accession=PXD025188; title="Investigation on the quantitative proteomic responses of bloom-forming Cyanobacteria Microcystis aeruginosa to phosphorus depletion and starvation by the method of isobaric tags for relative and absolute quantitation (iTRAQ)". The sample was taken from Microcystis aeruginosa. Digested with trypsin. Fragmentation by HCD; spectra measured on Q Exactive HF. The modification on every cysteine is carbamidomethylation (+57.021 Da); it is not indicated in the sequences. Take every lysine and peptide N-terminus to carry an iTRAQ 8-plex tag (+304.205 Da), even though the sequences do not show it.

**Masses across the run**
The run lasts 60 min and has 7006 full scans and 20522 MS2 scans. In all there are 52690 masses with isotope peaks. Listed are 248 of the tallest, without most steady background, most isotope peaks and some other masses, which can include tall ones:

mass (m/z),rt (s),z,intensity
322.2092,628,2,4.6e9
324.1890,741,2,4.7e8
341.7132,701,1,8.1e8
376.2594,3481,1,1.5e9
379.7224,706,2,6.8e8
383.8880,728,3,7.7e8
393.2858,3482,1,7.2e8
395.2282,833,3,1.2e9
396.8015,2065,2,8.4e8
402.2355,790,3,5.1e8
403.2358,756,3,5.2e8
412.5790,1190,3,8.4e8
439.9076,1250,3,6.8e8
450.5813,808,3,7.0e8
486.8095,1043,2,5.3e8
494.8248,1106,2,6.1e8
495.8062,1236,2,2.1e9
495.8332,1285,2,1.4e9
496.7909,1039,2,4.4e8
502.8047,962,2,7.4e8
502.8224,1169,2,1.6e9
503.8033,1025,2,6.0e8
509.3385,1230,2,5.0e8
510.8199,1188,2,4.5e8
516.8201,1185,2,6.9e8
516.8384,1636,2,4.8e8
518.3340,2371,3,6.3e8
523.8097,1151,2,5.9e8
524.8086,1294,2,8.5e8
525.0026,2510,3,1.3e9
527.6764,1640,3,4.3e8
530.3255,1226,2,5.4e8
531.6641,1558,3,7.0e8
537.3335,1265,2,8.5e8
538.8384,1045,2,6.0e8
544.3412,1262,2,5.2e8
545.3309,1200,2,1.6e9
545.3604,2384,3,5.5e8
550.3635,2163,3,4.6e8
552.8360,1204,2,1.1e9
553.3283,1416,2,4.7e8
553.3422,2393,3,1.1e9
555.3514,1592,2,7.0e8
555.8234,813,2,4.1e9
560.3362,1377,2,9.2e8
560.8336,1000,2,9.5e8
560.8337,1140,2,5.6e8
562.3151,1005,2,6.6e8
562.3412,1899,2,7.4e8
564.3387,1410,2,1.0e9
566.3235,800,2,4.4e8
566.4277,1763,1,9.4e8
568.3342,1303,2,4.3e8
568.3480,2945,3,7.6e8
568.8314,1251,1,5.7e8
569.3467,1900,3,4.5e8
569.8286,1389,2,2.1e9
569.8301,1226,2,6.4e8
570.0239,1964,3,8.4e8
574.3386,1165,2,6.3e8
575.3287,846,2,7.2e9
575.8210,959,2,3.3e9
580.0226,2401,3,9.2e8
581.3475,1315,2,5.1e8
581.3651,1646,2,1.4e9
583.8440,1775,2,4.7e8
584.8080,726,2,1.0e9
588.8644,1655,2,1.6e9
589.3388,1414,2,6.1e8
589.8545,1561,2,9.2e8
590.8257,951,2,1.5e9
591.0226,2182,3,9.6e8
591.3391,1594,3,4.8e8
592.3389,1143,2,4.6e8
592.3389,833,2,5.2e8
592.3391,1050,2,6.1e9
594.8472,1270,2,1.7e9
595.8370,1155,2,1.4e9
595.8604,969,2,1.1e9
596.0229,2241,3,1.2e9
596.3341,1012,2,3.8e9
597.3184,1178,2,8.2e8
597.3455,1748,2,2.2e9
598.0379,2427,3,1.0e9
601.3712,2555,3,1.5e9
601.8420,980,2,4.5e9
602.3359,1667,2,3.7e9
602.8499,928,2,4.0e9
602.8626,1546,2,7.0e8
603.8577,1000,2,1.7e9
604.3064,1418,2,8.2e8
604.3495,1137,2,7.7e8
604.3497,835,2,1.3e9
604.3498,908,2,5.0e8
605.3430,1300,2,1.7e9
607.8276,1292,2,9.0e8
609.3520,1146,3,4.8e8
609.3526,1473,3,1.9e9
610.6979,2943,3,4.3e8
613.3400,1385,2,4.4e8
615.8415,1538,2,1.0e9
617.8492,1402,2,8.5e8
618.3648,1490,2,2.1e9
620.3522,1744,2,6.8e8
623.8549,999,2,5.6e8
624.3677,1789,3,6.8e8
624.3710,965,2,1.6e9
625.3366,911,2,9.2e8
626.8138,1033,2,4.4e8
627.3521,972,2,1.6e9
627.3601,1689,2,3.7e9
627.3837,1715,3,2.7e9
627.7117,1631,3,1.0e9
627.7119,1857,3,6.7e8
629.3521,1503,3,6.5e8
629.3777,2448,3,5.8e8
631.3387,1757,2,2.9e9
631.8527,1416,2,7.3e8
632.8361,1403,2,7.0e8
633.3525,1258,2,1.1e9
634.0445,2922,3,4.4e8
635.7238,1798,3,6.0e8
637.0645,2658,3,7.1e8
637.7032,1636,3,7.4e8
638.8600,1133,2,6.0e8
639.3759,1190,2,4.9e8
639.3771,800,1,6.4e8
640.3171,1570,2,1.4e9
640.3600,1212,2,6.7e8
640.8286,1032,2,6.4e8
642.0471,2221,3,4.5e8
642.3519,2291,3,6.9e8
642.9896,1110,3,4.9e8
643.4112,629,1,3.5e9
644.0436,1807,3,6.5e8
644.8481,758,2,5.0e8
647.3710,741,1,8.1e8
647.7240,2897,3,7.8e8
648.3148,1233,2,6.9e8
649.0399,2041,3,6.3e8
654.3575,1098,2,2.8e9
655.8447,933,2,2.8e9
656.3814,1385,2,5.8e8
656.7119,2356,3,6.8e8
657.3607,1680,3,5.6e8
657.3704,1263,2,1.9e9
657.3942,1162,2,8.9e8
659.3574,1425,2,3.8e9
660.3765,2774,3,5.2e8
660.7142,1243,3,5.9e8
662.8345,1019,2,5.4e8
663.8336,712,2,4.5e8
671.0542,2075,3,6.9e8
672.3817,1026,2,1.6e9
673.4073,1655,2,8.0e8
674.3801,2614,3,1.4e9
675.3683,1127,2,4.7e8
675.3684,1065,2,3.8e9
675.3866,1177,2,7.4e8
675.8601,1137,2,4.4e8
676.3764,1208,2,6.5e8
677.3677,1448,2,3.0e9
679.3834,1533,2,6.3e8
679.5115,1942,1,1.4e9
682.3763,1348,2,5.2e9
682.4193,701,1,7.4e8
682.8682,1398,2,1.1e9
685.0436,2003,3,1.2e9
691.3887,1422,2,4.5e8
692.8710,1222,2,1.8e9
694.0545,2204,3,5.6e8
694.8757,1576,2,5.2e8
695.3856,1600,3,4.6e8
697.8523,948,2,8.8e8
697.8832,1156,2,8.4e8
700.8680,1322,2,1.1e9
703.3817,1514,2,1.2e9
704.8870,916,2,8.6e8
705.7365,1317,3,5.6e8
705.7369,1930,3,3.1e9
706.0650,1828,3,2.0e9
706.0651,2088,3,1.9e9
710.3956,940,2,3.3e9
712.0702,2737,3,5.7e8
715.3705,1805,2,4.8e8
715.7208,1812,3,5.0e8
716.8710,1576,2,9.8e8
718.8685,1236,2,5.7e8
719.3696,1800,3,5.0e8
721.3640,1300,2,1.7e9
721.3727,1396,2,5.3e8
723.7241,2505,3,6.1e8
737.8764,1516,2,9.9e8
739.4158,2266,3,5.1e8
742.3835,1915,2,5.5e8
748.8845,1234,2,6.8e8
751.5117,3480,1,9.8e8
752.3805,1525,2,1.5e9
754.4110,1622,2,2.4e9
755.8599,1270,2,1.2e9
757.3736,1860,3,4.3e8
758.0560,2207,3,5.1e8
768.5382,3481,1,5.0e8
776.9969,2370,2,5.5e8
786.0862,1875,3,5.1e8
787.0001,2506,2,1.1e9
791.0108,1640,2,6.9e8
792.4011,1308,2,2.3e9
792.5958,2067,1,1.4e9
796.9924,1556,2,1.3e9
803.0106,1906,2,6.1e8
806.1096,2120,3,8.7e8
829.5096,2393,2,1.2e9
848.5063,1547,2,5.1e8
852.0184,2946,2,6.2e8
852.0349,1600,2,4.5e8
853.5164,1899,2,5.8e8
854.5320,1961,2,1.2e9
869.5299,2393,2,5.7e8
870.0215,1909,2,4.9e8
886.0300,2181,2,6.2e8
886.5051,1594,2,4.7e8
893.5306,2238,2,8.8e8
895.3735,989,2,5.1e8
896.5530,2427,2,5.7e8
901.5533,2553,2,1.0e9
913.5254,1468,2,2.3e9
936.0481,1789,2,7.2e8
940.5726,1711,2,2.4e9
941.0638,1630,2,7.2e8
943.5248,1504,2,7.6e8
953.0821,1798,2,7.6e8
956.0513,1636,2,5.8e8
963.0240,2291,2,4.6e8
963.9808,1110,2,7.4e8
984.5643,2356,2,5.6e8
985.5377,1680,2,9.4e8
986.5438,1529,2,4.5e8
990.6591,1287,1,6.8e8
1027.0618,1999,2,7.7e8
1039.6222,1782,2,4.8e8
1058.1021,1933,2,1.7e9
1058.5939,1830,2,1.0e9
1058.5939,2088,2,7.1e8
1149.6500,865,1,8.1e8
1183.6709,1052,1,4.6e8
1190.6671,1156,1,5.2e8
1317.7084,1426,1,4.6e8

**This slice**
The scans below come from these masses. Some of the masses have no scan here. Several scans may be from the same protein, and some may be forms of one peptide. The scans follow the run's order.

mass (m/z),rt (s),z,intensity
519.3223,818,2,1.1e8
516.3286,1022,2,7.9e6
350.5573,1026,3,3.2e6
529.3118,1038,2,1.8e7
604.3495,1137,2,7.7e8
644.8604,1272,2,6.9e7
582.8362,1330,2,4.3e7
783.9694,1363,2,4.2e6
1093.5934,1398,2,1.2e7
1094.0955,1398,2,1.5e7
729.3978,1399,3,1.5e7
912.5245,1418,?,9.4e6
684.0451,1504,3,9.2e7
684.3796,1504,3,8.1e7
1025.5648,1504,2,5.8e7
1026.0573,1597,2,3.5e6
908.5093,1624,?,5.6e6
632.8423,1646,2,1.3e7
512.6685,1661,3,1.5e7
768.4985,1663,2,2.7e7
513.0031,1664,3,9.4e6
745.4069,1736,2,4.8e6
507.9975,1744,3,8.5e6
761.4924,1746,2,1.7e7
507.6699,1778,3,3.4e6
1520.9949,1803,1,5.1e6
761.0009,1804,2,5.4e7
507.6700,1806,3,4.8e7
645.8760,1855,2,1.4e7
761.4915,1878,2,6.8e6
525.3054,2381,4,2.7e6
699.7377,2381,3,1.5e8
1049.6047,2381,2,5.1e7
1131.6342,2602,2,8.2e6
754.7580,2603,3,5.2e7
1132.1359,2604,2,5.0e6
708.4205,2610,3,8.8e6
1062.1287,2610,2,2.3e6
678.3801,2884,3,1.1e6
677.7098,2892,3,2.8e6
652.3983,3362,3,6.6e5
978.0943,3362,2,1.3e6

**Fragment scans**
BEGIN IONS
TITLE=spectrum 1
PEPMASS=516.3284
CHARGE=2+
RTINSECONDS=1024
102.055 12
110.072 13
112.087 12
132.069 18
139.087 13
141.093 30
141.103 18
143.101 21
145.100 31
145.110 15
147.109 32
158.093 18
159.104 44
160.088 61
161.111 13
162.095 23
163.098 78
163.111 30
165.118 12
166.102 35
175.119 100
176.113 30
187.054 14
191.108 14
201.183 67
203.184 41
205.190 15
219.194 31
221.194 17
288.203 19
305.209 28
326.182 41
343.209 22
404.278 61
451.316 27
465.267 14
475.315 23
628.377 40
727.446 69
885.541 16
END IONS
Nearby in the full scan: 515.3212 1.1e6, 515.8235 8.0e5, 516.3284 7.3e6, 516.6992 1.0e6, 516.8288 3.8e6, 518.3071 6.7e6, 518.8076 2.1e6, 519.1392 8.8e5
Ions assigned: 175.119 -> y1 +R; 343.209 -> y3 +PA; 628.377 -> y6 +AIT; 404.278 -> b1 +V; 475.315 -> b2 +A; 158.093 -> y1-NH3; 326.182 -> y3-NH3; 112.087 -> imm. R-NH3
Interpretation: VAITPAR
Probability correct: 0.95

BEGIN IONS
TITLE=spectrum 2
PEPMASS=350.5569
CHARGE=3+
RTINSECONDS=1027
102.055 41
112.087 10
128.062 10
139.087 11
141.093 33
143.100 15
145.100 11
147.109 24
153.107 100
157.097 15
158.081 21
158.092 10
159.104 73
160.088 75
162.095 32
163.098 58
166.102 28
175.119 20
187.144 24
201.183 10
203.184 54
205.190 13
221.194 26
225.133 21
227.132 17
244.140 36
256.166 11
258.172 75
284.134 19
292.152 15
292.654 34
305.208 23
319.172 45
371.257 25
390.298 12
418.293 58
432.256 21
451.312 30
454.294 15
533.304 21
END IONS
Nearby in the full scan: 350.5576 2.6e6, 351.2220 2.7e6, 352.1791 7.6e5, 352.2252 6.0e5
Ions assigned: 175.119 -> y1 +R; 319.172 -> y3 +GS; 160.088 -> y3^2; 432.256 -> y4 +I; 533.304 -> y5 +T; 418.293 -> b1 +I; 158.092 -> y1-NH3; 244.140 -> y2-H2O; 390.298 -> a1; 112.087 -> imm. R-NH3
Interpretation: IVTIGSR
Probability correct: 0.98

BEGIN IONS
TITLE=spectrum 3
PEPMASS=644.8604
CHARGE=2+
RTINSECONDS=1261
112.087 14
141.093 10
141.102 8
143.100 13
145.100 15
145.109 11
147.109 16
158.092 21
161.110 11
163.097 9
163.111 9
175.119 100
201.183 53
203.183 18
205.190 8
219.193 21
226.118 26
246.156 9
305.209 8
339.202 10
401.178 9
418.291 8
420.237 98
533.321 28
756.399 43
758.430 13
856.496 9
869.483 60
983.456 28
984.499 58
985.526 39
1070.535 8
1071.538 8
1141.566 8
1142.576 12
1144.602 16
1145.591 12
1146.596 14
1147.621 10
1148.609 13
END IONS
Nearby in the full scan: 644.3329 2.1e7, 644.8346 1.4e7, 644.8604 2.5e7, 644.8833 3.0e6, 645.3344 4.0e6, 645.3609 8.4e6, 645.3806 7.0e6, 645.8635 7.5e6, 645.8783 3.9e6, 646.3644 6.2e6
Ions assigned: 175.119 -> y1 +R; 756.399 -> y6; 869.483 -> y7 +L; 420.237 -> b1 +D; 533.321 -> b2 +L; 758.430 -> b4 +PQ; 158.092 -> y1-NH3; 401.178 -> y3-NH3; 226.118 -> int PQ; 339.202 -> int LPQ; 112.087 -> imm. R-NH3
Interpretation: DLPQINER
Probability correct: 0.98

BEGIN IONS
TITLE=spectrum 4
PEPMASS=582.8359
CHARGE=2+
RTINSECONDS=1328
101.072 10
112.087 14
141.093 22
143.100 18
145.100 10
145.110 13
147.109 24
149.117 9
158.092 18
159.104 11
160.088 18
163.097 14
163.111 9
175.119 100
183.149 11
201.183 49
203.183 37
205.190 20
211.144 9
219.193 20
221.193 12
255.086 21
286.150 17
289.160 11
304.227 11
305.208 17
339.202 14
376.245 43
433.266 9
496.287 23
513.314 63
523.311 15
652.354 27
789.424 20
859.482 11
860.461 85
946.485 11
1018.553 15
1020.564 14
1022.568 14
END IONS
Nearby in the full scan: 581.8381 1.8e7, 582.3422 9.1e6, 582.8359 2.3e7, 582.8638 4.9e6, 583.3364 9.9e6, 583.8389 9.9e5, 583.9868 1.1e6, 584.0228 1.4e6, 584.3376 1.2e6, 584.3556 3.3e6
Ions assigned: 175.119 -> y1 +R; 513.314 -> y4 +PLQ; 789.424 -> y6 +FE; 376.245 -> b1 +A; 523.311 -> b2 +F; 652.354 -> b3 +E; 158.092 -> y1-NH3; 286.150 -> y2-NH3; 496.287 -> y4-NH3; 339.202 -> int PLQ; 101.072 -> imm. Q; 112.087 -> imm. R-NH3
Interpretation: AFEPLQR
Probability correct: 0.95

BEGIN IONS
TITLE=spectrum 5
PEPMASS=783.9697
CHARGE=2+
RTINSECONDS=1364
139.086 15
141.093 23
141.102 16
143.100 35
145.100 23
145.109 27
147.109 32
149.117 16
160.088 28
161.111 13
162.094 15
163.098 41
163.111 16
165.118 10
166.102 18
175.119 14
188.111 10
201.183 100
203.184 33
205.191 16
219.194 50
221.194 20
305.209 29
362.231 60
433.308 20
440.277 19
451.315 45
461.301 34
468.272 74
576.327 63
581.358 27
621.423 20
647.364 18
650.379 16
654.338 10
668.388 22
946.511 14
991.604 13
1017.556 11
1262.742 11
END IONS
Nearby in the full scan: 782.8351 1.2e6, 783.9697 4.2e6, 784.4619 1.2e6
Ions assigned: 451.315 -> y1 +K; 621.423 -> y3 +AV; 991.604 -> y7; 362.231 -> b1 +G; 461.301 -> b2 +V; 576.327 -> b3 +N[+0.9840]; 647.364 -> b4 +A; 946.511 -> b7 +LAD; 1017.556 -> b8 +A; 433.308 -> a2; 305.209 -> tag ion
Interpretation: GVN[+0.9840]ALADAVK
Probability correct: 0.99

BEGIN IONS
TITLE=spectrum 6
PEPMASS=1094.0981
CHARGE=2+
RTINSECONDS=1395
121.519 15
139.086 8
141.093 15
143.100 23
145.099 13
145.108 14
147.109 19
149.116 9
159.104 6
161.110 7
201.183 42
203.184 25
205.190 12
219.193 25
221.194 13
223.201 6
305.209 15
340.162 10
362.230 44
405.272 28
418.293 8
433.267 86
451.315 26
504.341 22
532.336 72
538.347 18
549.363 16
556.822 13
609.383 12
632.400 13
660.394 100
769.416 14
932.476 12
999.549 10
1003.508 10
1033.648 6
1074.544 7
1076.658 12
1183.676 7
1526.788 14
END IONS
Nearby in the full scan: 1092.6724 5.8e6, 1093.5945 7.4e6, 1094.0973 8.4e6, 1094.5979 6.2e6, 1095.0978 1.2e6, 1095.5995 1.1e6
Ions assigned: 451.315 -> y1 +K; 538.347 -> y2 +S; 609.383 -> y3 +A; 769.416 -> y4 +C; 932.476 -> y5 +Y; 1003.508 -> y6 +A; 1074.544 -> y7 +A; 1526.788 -> y12; 362.230 -> b1 +G; 433.267 -> b2 +A; 532.336 -> b3 +V; 660.394 -> b4 +Q; 999.549 -> b8; 1183.676 -> b10 +LA; 405.272 -> a2; 504.341 -> a3; 632.400 -> a4; 340.162 -> int PGAN; 305.209 -> tag ion
Interpretation: GAVQPGANLAAYCASK at M+1
Probability correct: 0.99

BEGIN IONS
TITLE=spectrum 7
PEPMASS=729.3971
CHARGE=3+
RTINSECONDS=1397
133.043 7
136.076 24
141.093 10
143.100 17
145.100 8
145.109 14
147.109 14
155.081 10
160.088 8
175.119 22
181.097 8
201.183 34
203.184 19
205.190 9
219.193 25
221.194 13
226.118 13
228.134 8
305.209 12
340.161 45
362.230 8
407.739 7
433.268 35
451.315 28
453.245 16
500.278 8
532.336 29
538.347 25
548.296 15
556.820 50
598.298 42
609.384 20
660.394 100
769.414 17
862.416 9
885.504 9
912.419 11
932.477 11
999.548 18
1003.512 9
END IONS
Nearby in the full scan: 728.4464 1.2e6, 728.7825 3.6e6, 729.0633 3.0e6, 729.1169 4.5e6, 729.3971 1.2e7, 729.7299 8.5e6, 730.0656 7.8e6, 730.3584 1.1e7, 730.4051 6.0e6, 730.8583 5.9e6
Ions assigned: 451.315 -> y1 +K; 538.347 -> y2 +S; 609.384 -> y3 +A; 769.414 -> y4 +C; 932.477 -> y5 +Y; 1003.512 -> y6 +A; 362.230 -> b1 +G; 433.268 -> b2 +A; 532.336 -> b3 +V; 660.394 -> b4 +Q; 885.504 -> b7 +PGA; 999.548 -> b8 +N; 155.081 -> int PG; 226.118 -> int QP; 228.134 -> int VQ; 340.161 -> int PGAN; 453.245 -> int PGANL; 133.043 -> imm. C(cam); 136.076 -> imm. Y; 305.209 -> tag ion
Interpretation: GAVQPGANLAAYCASK
Probability correct: 0.99

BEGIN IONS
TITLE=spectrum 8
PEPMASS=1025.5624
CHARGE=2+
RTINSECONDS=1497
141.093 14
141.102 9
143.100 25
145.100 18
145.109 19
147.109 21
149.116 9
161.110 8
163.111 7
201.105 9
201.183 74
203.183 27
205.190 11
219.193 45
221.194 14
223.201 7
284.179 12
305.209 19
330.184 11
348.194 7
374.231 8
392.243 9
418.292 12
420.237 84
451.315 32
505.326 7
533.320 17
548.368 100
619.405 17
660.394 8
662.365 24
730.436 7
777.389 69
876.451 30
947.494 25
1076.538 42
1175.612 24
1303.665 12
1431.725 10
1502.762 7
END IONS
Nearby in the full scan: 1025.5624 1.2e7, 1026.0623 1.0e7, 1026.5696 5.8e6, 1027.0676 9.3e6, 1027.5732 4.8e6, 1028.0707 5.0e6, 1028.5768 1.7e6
Ions assigned: 451.315 -> y1 +K; 548.368 -> y2 +P; 619.405 -> y3 +A; 420.237 -> b1 +D; 533.320 -> b2 +L; 662.365 -> b3 +Q[+0.9840]; 777.389 -> b4 +D; 876.451 -> b5 +V; 947.494 -> b6 +A; 1076.538 -> b7 +E; 1175.612 -> b8 +V; 1303.665 -> b9 +Q; 1431.725 -> b10 +Q; 1502.762 -> b11 +A; 730.436 -> y4-NH3; 392.243 -> a1; 505.326 -> a2; 305.209 -> tag ion
Interpretation: DLQ[+0.9840]DVAEVQQAPK
Probability correct: 0.99

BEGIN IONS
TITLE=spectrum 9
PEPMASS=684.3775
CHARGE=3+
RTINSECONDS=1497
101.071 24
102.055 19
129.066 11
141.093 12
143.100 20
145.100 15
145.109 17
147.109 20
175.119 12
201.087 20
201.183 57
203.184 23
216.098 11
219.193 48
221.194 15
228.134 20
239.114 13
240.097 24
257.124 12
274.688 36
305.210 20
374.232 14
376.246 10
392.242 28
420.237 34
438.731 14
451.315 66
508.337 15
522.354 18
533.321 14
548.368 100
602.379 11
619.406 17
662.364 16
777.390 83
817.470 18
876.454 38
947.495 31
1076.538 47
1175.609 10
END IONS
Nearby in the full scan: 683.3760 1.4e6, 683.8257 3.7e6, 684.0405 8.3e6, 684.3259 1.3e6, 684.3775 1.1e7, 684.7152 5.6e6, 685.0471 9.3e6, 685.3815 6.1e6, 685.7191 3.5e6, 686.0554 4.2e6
Ions assigned: 451.315 -> y1 +K; 548.368 -> y2 +P; 274.688 -> y2^2; 619.406 -> y3 +A; 374.232 -> y4^2 +Q; 420.237 -> b1 +D; 533.321 -> b2 +L; 662.364 -> b3 +Q[+0.9840]; 777.390 -> b4 +D; 876.454 -> b5 +V; 947.495 -> b6 +A; 1076.538 -> b7 +E; 1175.609 -> b8 +V; 602.379 -> y3-NH3; 392.242 -> a1; 201.087 -> int AE; 228.134 -> int VQ; 257.124 -> int QQ; 101.071 -> imm. Q; 102.055 -> imm. E; 305.210 -> tag ion
Interpretation: DLQ[+0.9840]DVAEVQQAPK at M+1
Probability correct: 0.85
Lower-ranked matches: another sequence or form, probability 0.15

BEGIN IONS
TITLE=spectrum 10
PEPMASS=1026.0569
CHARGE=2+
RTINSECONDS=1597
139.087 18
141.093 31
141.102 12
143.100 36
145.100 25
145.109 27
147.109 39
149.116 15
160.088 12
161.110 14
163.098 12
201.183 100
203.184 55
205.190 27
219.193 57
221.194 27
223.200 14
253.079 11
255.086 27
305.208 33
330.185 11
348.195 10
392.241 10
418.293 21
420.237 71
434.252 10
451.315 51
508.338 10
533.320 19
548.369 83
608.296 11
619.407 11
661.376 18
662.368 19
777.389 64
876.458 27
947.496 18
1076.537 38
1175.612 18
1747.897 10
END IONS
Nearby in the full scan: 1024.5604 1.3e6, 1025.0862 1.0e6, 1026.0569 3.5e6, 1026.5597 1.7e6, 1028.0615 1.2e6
Ions assigned: 451.315 -> y1 +K; 548.369 -> y2 +P; 619.407 -> y3 +A; 420.237 -> b1 +D; 533.320 -> b2 +L; 662.368 -> b3 +Q[+0.9840]; 777.389 -> b4 +D; 876.458 -> b5 +V; 947.496 -> b6 +A; 1076.537 -> b7 +E; 1175.612 -> b8 +V; 392.241 -> a1
Interpretation: DLQ[+0.9840]DVAEVQ[+0.9840]QAPK
Probability correct: 0.40
Lower-ranked matches: DLQ[+0.9840]DVAEVQQ[+0.9840]APK, probability 0.40; DLQ[+0.9840]DVAEVQQAPK at M+1, probability 0.15

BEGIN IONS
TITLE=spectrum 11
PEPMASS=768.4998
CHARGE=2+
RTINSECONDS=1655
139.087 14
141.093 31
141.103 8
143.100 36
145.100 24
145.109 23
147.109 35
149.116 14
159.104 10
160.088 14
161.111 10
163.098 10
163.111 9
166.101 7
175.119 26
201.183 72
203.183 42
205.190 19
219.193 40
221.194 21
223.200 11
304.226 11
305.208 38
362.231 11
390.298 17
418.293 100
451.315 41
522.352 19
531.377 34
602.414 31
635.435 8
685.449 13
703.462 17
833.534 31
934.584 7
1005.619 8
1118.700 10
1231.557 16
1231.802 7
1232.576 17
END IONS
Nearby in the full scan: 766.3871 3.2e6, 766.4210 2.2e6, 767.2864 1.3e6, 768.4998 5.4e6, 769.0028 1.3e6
Ions assigned: 451.315 -> y1 +K; 522.352 -> y2 +A; 635.435 -> y3 +L; 833.534 -> y5 +PT; 934.584 -> y6 +T; 1005.619 -> y7 +A; 1118.700 -> y8 +L; 418.293 -> b1 +I; 531.377 -> b2 +L; 602.414 -> b3 +A; 703.462 -> b4 +T; 685.449 -> b4-H2O; 390.298 -> a1; 305.208 -> tag ion
Interpretation: ILATPTLAK
Probability correct: 0.99

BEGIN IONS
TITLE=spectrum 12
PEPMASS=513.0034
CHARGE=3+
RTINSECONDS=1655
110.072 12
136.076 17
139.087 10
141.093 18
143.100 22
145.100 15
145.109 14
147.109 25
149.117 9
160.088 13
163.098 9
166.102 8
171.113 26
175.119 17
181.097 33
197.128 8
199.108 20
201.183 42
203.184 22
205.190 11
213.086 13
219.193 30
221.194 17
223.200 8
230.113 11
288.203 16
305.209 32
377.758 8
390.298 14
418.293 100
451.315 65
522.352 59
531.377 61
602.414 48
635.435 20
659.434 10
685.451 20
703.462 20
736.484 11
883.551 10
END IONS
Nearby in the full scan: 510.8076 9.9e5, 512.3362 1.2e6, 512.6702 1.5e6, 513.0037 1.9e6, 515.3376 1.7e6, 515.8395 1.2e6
Ions assigned: 451.315 -> y1 +K; 522.352 -> y2 +A; 635.435 -> y3 +L; 736.484 -> y4 +T; 418.293 -> b1 +I; 531.377 -> b2 +L; 602.414 -> b3 +A; 703.462 -> b4 +T; 685.451 -> b4-H2O; 883.551 -> b6-H2O; 390.298 -> a1; 171.113 -> int TP-CO; 181.097 -> int TP-H2O; 199.108 -> int TP; 305.209 -> tag ion
Interpretation: ILATPTLAK at M+1
Probability correct: 0.99

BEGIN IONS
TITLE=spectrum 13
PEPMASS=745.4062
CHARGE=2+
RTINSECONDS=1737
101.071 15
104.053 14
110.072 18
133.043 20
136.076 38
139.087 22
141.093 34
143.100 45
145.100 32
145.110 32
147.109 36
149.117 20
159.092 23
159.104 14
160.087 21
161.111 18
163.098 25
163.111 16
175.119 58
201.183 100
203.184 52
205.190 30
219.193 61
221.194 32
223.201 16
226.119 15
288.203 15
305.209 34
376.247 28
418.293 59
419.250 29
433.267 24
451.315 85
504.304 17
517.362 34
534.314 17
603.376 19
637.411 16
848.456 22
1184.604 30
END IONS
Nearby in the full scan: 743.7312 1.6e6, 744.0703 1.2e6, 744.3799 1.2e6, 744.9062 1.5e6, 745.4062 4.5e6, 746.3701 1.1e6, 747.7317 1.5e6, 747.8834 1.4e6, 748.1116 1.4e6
Ions assigned: 175.119 -> y1 +R; 419.250 -> b1 +N; 136.076 -> imm. Y
Interpretation: NFALYNSLSR at M+1
Probability correct: 0.25
Lower-ranked matches: another sequence or form, probability 0.75

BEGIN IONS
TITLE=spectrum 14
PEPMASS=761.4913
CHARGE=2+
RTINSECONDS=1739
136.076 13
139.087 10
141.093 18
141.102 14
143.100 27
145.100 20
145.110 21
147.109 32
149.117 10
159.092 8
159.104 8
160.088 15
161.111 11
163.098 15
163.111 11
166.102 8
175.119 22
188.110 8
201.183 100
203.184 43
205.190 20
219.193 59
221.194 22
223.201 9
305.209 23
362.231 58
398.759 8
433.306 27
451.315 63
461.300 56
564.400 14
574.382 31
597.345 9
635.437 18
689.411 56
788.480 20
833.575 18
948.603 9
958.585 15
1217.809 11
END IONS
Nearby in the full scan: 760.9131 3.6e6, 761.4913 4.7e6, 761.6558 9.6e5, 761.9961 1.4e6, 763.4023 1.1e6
Ions assigned: 451.315 -> y1 +K; 564.400 -> y2 +I; 635.437 -> y3 +A; 833.575 -> y5 +VV; 948.603 -> y6 +N[+0.9840]; 362.231 -> b1 +G; 461.300 -> b2 +V; 574.382 -> b3 +L; 689.411 -> b4 +N[+0.9840]; 788.480 -> b5 +V; 958.585 -> b7 +VA; 433.306 -> a2; 305.209 -> tag ion
Interpretation: GVLN[+0.9840]VVAIK
Probability correct: 0.99

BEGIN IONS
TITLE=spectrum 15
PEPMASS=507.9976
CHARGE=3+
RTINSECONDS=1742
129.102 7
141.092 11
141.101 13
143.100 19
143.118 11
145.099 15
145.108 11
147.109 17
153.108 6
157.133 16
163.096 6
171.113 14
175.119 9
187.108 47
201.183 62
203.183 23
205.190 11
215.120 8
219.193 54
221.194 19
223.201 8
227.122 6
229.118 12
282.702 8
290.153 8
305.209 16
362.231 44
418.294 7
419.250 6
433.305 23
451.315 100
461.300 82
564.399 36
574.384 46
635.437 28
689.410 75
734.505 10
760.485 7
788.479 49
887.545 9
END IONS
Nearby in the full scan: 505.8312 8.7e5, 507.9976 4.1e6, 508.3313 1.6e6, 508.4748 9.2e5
Same neutral mass as scan 14, at another charge and at about the same time. Shared peaks include scan 14's b1, b2, b3, b4, b5, y1, y2 and y3.
Ions assigned: 451.315 -> y1 +K; 564.399 -> y2 +I; 282.702 -> y2^2; 635.437 -> y3 +A; 734.505 -> y4 +V; 362.231 -> b1 +G; 461.300 -> b2 +V; 574.384 -> b3 +L; 689.410 -> b4 +N[+0.9840]; 788.479 -> b5 +V; 887.545 -> b6 +V; 433.305 -> a2; 760.485 -> a5; 143.118 -> int VA-CO; 171.113 -> int VA; 229.118 -> int LN[+0.9840]; 305.209 -> tag ion
Interpretation: GVLN[+0.9840]VVAIK
Probability correct: 0.99

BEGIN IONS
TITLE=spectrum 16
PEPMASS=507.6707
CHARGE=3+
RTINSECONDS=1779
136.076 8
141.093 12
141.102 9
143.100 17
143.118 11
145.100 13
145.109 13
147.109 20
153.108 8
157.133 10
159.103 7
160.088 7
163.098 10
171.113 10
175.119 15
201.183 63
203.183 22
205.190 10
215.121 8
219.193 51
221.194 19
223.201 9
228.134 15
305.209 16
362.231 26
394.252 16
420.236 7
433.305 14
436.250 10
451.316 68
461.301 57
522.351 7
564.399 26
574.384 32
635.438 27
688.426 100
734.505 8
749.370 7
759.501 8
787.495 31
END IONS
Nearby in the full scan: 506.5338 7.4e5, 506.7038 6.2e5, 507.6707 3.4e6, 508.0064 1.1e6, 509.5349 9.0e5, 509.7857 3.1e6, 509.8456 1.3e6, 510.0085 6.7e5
Compared with scan 14, this peptide measures about 0.98 Da lighter. Shared peaks include scan 14's b1, b2, b3, y1, y2 and y3. Shifted by that mass: that scan's b4 to 688.426, b5 to 787.495.
Ions assigned: 451.316 -> y1 +K; 564.399 -> y2 +I; 635.438 -> y3 +A; 734.505 -> y4 +V; 362.231 -> b1 +G; 461.301 -> b2 +V; 574.384 -> b3 +L; 688.426 -> b4 +N; 787.495 -> b5 +V; 433.305 -> a2; 759.501 -> a5; 143.118 -> int VA-CO; 171.113 -> int VA; 228.134 -> int LN; 305.209 -> tag ion
Interpretation: GVLNVVAIK
Probability correct: 0.99

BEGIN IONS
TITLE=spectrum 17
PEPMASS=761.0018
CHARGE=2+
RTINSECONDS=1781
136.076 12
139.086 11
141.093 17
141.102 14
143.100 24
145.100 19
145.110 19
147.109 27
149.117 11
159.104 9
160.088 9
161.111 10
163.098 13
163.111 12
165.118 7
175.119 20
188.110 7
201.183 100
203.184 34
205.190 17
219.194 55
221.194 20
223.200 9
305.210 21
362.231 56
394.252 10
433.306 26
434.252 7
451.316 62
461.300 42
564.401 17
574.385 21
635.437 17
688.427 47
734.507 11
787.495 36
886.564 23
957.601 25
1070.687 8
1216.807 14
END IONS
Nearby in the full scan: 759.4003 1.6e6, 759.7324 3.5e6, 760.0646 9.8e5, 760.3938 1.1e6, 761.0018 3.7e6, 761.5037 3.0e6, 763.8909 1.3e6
Same neutral mass as scan 16, at another charge and at about the same time. Recurring here: that scan's b2, b3, b4, b5, y1, y2, y3 and y4.
Ions assigned: 451.316 -> y1 +K; 564.401 -> y2 +I; 635.437 -> y3 +A; 734.507 -> y4 +V; 362.231 -> b1 +G; 461.300 -> b2 +V; 574.385 -> b3 +L; 688.427 -> b4 +N; 787.495 -> b5 +V; 886.564 -> b6 +V; 957.601 -> b7 +A; 1070.687 -> b8 +I; 433.306 -> a2; 305.210 -> tag ion
Interpretation: GVLNVVAIK
Probability correct: 0.99

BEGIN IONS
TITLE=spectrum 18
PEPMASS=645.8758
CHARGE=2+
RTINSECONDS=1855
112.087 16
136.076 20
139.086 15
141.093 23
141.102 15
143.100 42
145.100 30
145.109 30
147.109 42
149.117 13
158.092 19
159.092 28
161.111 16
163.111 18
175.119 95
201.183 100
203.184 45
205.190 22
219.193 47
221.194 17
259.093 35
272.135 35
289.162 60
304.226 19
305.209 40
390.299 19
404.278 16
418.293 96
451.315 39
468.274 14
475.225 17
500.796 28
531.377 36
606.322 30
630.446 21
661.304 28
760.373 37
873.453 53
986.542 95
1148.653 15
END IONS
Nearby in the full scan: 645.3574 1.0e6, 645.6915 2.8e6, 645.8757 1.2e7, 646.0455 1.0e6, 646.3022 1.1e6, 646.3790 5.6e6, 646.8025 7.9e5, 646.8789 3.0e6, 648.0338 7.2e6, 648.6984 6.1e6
Ions assigned: 175.119 -> y1 +R; 289.162 -> y2 +N; 475.225 -> y4 +GE; 661.304 -> y5 +W; 760.373 -> y6 +V; 873.453 -> y7 +I; 418.293 -> b1 +L; 531.377 -> b2 +I; 630.446 -> b3 +V; 158.092 -> y1-NH3; 272.135 -> y2-NH3; 390.299 -> a1; 112.087 -> imm. R-NH3; 159.092 -> imm. W
Interpretation: LIVWGENR
Probability correct: 0.99

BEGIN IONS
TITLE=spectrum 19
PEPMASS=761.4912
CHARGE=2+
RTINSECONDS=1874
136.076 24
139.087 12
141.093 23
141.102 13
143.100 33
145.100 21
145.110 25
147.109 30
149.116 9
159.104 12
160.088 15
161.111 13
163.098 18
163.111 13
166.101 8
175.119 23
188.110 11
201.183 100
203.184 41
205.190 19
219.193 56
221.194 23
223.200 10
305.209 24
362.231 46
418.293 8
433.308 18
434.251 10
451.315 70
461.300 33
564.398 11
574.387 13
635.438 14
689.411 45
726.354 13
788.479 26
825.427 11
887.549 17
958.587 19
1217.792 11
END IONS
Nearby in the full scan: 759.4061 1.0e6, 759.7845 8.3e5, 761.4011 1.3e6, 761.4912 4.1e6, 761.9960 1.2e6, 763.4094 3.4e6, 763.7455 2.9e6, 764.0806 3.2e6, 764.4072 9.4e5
The same precursor as scan 14, but 2 min later. The peaks in common include that scan's b2, b3, b4, b5, b7, y1, y2 and y3.
Ions assigned: 451.315 -> y1 +K; 564.398 -> y2 +I; 635.438 -> y3 +A; 362.231 -> b1 +G; 461.300 -> b2 +V; 574.387 -> b3 +L; 689.411 -> b4 +N[+0.9840]; 788.479 -> b5 +V; 887.549 -> b6 +V; 958.587 -> b7 +A; 433.308 -> a2; 305.209 -> tag ion
Interpretation: GVLN[+0.9840]VVAIK
Probability correct: 0.99

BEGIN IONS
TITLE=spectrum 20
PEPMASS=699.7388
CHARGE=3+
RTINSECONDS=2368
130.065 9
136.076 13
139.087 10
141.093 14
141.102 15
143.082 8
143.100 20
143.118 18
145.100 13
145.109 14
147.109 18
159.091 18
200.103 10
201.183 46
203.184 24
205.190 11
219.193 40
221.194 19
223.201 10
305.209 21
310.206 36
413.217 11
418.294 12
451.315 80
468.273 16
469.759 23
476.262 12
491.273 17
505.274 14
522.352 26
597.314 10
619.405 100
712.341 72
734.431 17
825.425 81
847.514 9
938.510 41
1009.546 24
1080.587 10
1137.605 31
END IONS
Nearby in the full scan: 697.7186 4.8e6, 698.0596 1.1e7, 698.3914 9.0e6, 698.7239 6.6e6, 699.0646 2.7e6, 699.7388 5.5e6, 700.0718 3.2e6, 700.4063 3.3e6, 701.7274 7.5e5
Ions assigned: 451.315 -> y1 +K; 522.352 -> y2 +A; 619.405 -> y3 +P; 310.206 -> y3^2; 734.431 -> y4 +D; 847.514 -> y5 +I; 468.273 -> b1 +Y; 597.314 -> b2 +E; 712.341 -> b3 +D; 825.425 -> b4 +L; 938.510 -> b5 +I; 1009.546 -> b6 +A; 1080.587 -> b7 +A; 1137.605 -> b8 +G; 143.082 -> int AA; 200.103 -> int AAG; 136.076 -> imm. Y; 305.209 -> tag ion
Interpretation: YEDLIAAGIIDPAK
Probability correct: 0.99

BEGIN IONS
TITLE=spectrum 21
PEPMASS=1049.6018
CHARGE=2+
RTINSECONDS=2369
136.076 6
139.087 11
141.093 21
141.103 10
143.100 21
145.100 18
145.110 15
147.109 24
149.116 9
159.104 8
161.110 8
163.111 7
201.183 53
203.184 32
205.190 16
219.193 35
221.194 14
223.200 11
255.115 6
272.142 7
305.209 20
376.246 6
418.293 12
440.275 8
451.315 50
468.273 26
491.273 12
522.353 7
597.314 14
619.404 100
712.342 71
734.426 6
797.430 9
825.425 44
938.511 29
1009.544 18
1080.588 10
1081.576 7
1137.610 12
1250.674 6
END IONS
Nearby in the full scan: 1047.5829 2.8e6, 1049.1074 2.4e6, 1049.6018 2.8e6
Ions assigned: 451.315 -> y1 +K; 522.353 -> y2 +A; 619.404 -> y3 +P; 734.426 -> y4 +D; 468.273 -> b1 +Y; 597.314 -> b2 +E; 712.342 -> b3 +D; 825.425 -> b4 +L; 938.511 -> b5 +I; 1009.544 -> b6 +A; 1080.588 -> b7 +A; 1137.610 -> b8 +G; 440.275 -> a1; 797.430 -> a4; 136.076 -> imm. Y; 305.209 -> tag ion
Interpretation: YEDLIAAGIIDPAK at M+1
Probability correct: 0.99

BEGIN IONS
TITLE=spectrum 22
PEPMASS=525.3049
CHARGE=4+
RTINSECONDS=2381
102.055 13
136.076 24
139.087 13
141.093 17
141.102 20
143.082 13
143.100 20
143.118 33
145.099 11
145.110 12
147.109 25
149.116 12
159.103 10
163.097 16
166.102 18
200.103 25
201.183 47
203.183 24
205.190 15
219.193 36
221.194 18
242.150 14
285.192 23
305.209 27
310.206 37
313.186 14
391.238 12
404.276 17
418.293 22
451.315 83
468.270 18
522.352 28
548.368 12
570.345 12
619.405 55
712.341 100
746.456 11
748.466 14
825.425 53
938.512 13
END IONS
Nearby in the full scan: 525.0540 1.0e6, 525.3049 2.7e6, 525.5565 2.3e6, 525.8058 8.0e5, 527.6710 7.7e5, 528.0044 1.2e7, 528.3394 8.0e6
Ions assigned: 451.315 -> y1 +K; 522.352 -> y2 +A; 619.405 -> y3 +P; 310.206 -> y3^2; 468.270 -> b1 +Y; 712.341 -> b3 +ED; 825.425 -> b4 +L; 938.512 -> b5 +I; 143.082 -> int AA; 200.103 -> int AAG; 242.150 -> int AGI; 313.186 -> int IAAG; 102.055 -> imm. E; 136.076 -> imm. Y; 305.209 -> tag ion
Interpretation: YEDLIAAGIIDPAK at M+1
Probability correct: 0.99

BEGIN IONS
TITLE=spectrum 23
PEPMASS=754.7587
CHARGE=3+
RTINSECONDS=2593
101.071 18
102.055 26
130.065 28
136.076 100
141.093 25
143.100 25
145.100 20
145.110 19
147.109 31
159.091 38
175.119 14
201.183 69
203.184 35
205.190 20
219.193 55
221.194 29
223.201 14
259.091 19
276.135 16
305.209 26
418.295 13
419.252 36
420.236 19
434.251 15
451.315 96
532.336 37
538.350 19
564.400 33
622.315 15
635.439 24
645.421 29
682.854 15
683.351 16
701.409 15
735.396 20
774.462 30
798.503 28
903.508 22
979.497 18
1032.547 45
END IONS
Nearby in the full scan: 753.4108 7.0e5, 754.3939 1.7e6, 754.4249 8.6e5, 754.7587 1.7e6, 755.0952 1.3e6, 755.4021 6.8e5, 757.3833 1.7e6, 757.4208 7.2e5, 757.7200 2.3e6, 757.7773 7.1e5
Ions assigned: 451.315 -> y1 +K; 564.400 -> y2 +L; 635.439 -> y3 +A; 798.503 -> y4 +Y; 419.252 -> b1 +N; 532.336 -> b2 +I; 645.421 -> b3 +L; 774.462 -> b4 +E; 903.508 -> b5 +E; 1032.547 -> b6 +E; 735.396 -> y10-H2O^2; 259.091 -> int EE; 276.135 -> int FQ; 101.071 -> imm. Q; 102.055 -> imm. E; 136.076 -> imm. Y; 305.209 -> tag ion
Interpretation: NILEEEFQGVYALK at M+1
Probability correct: 0.99

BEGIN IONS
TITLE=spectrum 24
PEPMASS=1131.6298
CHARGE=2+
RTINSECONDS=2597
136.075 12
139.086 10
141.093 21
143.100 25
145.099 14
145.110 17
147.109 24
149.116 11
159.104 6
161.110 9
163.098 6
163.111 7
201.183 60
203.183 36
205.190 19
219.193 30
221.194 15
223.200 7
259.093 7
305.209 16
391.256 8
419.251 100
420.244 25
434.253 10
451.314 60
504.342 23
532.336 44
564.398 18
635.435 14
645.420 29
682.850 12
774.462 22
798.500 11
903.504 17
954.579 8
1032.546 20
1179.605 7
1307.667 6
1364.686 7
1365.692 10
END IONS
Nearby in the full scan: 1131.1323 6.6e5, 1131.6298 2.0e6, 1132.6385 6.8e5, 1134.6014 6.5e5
Ions assigned: 451.314 -> y1 +K; 564.398 -> y2 +L; 635.435 -> y3 +A; 798.500 -> y4 +Y; 954.579 -> y6 +GV; 419.251 -> b1 +N; 532.336 -> b2 +I; 645.420 -> b3 +L; 774.462 -> b4 +E; 903.504 -> b5 +E; 1032.546 -> b6 +E; 1179.605 -> b7 +F; 1307.667 -> b8 +Q; 1364.686 -> b9 +G; 391.256 -> a1; 504.342 -> a2; 259.093 -> int EE; 136.075 -> imm. Y; 305.209 -> tag ion; 1365.692 -> b9 M+1
Interpretation: NILEEEFQGVYALK at M+1
Probability correct: 0.99

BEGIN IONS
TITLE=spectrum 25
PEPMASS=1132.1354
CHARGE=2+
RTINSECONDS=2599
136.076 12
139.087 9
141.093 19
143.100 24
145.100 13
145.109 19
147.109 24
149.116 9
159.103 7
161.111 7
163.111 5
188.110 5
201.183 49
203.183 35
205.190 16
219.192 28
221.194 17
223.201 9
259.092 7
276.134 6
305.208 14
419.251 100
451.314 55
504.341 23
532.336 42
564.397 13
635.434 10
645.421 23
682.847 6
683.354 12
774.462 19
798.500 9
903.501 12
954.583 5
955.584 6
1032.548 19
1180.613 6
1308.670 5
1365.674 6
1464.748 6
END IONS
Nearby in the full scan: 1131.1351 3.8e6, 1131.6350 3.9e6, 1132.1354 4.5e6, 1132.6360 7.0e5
Ions assigned: 451.314 -> y1 +K; 564.397 -> y2 +L; 635.434 -> y3 +A; 798.500 -> y4 +Y; 954.583 -> y6 +GV; 419.251 -> b1 +N; 532.336 -> b2 +I; 645.421 -> b3 +L; 774.462 -> b4 +E; 903.501 -> b5 +E; 1032.548 -> b6 +E; 504.341 -> a2; 259.092 -> int EE; 276.134 -> int FQ; 136.076 -> imm. Y; 305.208 -> tag ion; 955.584 -> y6 M+1
Interpretation: NILEEEFQGVYALK at M+2
Probability correct: 0.70
Lower-ranked matches: NILEEEFQ[+0.9840]GVYALK at M+1, probability 0.30
Deamidation and a 13C precursor both add about 1 Da.

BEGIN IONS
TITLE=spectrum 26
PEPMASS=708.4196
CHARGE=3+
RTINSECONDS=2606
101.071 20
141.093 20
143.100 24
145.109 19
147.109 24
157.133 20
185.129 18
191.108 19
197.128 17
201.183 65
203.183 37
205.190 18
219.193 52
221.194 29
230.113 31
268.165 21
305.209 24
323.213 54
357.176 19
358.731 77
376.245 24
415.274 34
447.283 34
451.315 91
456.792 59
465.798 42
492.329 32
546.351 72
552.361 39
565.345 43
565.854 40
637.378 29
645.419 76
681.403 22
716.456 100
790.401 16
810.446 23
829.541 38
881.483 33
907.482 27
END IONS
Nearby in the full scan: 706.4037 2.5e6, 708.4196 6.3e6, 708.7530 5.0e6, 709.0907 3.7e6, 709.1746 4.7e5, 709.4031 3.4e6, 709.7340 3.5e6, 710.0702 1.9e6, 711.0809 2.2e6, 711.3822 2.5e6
Ions assigned: 451.315 -> y1 +K; 552.361 -> y2 +T; 681.403 -> y3 +E; 810.446 -> y4 +E; 881.483 -> y5 +A; 376.245 -> b1 +A; 447.283 -> b2 +A; 546.351 -> b3 +V; 645.419 -> b4 +V; 716.456 -> b5 +A; 829.541 -> b6 +L; 101.071 -> imm. Q; 305.209 -> tag ion
Interpretation: AAVVALTQAIAEETK
Probability correct: 0.99

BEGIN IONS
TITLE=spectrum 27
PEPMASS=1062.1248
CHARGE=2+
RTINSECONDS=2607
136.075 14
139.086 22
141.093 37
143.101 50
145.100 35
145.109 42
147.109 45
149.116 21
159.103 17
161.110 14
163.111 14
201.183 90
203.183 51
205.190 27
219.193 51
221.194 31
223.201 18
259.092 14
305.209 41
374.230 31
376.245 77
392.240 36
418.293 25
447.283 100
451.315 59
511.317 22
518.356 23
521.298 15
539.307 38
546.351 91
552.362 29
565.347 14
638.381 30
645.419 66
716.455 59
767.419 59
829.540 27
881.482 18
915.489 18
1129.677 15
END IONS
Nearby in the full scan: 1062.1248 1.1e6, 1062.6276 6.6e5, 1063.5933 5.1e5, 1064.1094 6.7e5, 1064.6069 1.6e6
Same neutral mass as scan 26, at another charge and at about the same time. The peaks in common include that scan's b2, b3, b4, b5, b6, y1, y2 and y5.
Ions assigned: 451.315 -> y1 +K; 552.362 -> y2 +T; 881.482 -> y5 +AEE; 376.245 -> b1 +A; 447.283 -> b2 +A; 546.351 -> b3 +V; 645.419 -> b4 +V; 716.455 -> b5 +A; 829.540 -> b6 +L; 1129.677 -> b9 +TQA; 518.356 -> a3; 305.209 -> tag ion
Interpretation: AAVVALTQAIAEETK
Probability correct: 0.99

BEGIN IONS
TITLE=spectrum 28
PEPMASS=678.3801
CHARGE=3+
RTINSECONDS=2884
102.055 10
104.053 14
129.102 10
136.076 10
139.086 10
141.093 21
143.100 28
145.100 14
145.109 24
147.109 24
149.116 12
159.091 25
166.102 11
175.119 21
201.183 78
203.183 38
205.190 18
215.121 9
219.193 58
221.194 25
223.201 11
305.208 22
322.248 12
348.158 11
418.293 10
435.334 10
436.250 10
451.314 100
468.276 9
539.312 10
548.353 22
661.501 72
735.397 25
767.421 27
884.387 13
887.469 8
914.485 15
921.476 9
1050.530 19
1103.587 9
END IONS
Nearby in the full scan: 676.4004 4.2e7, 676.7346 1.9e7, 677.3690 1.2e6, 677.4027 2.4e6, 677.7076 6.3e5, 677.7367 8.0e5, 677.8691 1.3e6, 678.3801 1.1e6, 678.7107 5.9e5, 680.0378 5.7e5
Ions assigned: 451.314 -> y1 +K; 436.250 -> b1 +M; 735.397 -> b4 +ALD; 921.476 -> b5 +W; 1103.587 -> b7-H2O; 104.053 -> imm. M; 159.091 -> imm. W
Interpretation: MALDWLSMAASVK at M+2
Probability correct: 0.60
Lower-ranked matches: another sequence or form, probability 0.40

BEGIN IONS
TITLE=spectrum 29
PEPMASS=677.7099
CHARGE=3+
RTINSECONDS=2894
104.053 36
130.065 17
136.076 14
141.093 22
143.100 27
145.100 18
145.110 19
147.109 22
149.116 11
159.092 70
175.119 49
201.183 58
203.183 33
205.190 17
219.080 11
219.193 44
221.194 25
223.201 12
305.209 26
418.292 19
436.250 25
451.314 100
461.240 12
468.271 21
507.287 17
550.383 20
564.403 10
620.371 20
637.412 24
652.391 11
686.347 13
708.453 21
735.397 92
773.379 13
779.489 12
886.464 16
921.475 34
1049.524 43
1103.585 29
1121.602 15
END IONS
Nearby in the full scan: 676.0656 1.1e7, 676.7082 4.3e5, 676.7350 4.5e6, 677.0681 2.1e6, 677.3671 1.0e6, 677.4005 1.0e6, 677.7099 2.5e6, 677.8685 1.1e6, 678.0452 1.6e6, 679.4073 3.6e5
Ions assigned: 451.314 -> y1 +K; 550.383 -> y2 +V; 637.412 -> y3 +S; 708.453 -> y4 +A; 779.489 -> y5 +A; 436.250 -> b1 +M; 507.287 -> b2 +A; 620.371 -> b3 +L; 735.397 -> b4 +D; 921.475 -> b5 +W; 1103.585 -> b7-H2O; 219.080 -> int SM; 104.053 -> imm. M; 159.092 -> imm. W; 305.209 -> tag ion
Interpretation: MALDWLSMAASVK
Probability correct: 0.99

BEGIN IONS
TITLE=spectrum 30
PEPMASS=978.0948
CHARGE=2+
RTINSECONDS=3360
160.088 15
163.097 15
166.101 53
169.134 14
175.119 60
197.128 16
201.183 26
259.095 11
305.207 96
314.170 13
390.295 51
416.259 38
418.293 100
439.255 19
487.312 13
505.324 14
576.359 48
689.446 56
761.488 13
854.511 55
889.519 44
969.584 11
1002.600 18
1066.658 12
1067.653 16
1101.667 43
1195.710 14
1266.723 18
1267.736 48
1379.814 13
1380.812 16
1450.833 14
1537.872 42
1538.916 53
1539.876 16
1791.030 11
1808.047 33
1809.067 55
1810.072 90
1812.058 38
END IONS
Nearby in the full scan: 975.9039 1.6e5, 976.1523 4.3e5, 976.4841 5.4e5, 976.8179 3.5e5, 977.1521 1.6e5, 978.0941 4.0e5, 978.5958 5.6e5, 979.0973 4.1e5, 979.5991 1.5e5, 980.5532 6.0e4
Ions assigned: 175.119 -> y1 +R; 416.259 -> y4 +AVA; 854.511 -> y8; 1066.658 -> y10 +LV; 1195.710 -> y11 +E; 1266.723 -> y12 +A; 1379.814 -> y13 +I; 1450.833 -> y14 +A; 1537.872 -> y15 +S; 418.293 -> b1 +I; 505.324 -> b2 +S; 576.359 -> b3 +A; 689.446 -> b4 +I; 889.519 -> b6 +AE; 1002.600 -> b7 +L; 1101.667 -> b8 +V; 487.312 -> b2-H2O; 390.295 -> a1; 969.584 -> parent-NH3^2; 197.128 -> int VP; 314.170 -> int IAE; 305.207 -> tag ion; 1380.812 -> y13 M+1
Interpretation: ISAIAELVPVLEAVAR
Probability correct: 0.99

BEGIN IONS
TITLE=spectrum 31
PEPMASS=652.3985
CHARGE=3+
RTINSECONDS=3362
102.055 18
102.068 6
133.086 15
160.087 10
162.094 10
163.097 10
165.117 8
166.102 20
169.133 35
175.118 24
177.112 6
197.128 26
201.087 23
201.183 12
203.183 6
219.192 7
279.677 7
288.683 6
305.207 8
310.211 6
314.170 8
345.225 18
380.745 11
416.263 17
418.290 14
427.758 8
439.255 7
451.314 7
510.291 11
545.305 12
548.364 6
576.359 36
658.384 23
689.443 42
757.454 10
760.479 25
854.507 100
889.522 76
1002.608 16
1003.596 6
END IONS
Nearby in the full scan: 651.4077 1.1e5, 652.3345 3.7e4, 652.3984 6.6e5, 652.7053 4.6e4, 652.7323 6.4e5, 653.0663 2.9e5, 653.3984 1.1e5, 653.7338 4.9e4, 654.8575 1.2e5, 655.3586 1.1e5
Same neutral mass as scan 30, in a different charge state and at about the same time. The peaks in common include scan 30's b1, b3, b4, b6, b7, y1, y4 and y8.
Ions assigned: 175.118 -> y1 +R; 345.225 -> y3 +VA; 416.263 -> y4 +A; 545.305 -> y5 +E; 658.384 -> y6 +L; 757.454 -> y7 +V; 854.507 -> y8 +P; 427.758 -> y8^2; 418.290 -> b1 +I; 576.359 -> b3 +SA; 689.443 -> b4 +I; 760.479 -> b5 +A; 889.522 -> b6 +E; 1002.608 -> b7 +L; 548.364 -> a3; 169.133 -> int VP-CO; 197.128 -> int VP; 201.087 -> int AE; 310.211 -> int LVP; 314.170 -> int IAE; 439.255 -> int ELVP; 510.291 -> int PVLEA; 102.055 -> imm. E
Interpretation: ISAIAELVPVLEAVAR
Probability correct: 0.99

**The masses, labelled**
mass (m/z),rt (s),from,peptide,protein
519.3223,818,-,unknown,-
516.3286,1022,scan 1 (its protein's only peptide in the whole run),VAITPAR,Extracellular solute-binding protein (B0JT76) (rests on one peptide)
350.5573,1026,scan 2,IVTIGSR,Short-chain dehydrogenase/reductase family oxidoreductase (B0JU99)
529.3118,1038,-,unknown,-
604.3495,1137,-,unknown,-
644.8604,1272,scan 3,DLPQINER,infC
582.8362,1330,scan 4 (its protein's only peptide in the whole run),AFEPLQR,PBS lyase heat-like repeat (B0JHU0) (rests on one peptide)
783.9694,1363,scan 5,GVN[+0.9840]ALADAVK,groEL2
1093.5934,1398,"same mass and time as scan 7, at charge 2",GAVQPGANLAAYCASK,Short-chain dehydrogenase/reductase family oxidoreductase (B0JU99)
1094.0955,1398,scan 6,GAVQPGANLAAYCASK at M+1,Short-chain dehydrogenase/reductase family oxidoreductase (B0JU99)
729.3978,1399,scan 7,GAVQPGANLAAYCASK,Short-chain dehydrogenase/reductase family oxidoreductase (B0JU99)
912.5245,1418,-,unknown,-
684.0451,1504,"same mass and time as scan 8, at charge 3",DLQ[+0.9840]DVAEVQQAPK,infC
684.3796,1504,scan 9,DLQ[+0.9840]DVAEVQQAPK at M+1,infC
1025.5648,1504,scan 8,DLQ[+0.9840]DVAEVQQAPK,infC
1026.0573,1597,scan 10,DLQ[+0.9840]DVAEVQ[+0.9840]QAPK (modification uncertain),infC
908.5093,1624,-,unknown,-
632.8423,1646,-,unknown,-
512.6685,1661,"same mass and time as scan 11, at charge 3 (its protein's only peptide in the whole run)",ILATPTLAK,kaiB (rests on one peptide)
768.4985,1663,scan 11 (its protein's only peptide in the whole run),ILATPTLAK,kaiB (rests on one peptide)
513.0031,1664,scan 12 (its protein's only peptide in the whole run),ILATPTLAK at M+1,kaiB (rests on one peptide)
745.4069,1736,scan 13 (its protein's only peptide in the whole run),NFALYNSLSR at M+1 (only a guess),"Uncharacterized protein (B0JLZ7), if the peptide is right (rests on one peptide)"
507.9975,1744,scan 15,GVLN[+0.9840]VVAIK,groEL2
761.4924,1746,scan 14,GVLN[+0.9840]VVAIK,groEL2
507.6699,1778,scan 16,GVLNVVAIK,groEL2
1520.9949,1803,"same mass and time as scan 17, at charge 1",GVLNVVAIK,groEL2
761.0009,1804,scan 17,GVLNVVAIK,groEL2
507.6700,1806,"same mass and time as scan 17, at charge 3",GVLNVVAIK,groEL2
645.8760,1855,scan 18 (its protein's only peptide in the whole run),LIVWGENR,accC (rests on one peptide)
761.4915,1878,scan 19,GVLN[+0.9840]VVAIK,groEL2
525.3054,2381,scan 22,YEDLIAAGIIDPAK at M+1,groEL2
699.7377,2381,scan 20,YEDLIAAGIIDPAK,groEL2
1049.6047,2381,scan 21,YEDLIAAGIIDPAK at M+1,groEL2
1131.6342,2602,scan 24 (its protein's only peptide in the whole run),NILEEEFQGVYALK at M+1,kaiB (rests on one peptide)
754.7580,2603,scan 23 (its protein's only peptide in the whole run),NILEEEFQGVYALK at M+1,kaiB (rests on one peptide)
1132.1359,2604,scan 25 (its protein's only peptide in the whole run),NILEEEFQGVYALK at M+2 (uncertain),kaiB (rests on one peptide)
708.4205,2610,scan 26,AAVVALTQAIAEETK,Short-chain dehydrogenase/reductase family oxidoreductase (B0JU99)
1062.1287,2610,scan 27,AAVVALTQAIAEETK,Short-chain dehydrogenase/reductase family oxidoreductase (B0JU99)
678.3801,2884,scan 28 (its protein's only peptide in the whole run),MALDWLSMAASVK at M+2 (uncertain),"Uncharacterized protein (B0JLZ7), if the peptide is right (rests on one peptide)"
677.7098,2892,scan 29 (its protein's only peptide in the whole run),MALDWLSMAASVK,Uncharacterized protein (B0JLZ7) (rests on one peptide)
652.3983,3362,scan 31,ISAIAELVPVLEAVAR,groEL2
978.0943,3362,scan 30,ISAIAELVPVLEAVAR,groEL2

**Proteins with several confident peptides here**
- Scans 2, 6, 7, 26 and 27: 3 peptides of Short-chain dehydrogenase/reductase family oxidoreductase (MAE_14650, B0JU99). These scans cover residues 131-168 of its 231 residues.
- Scans 3, 8, 9 and 10: 2 peptides of Translation initiation factor IF-3 (infC, B0JKQ1). These scans cover residues 10-17 and 150-162 of its 176 residues.
- Scans 5, 14, 15, 16, 17, 19, 20, 21, 22, 30 and 31: 4 peptides of Chaperonin GroEL (groEL2, B0JMZ9). These scans cover residues 18-27, 225-240, 267-275 and 487-500 of its 557 residues.
- Scans 11, 12, 23, 24 and 25: 2 peptides of Circadian clock oscillator protein KaiB (kaiB, B0JLH2). These scans cover residues 30-43 and 59-67 of its 104 residues.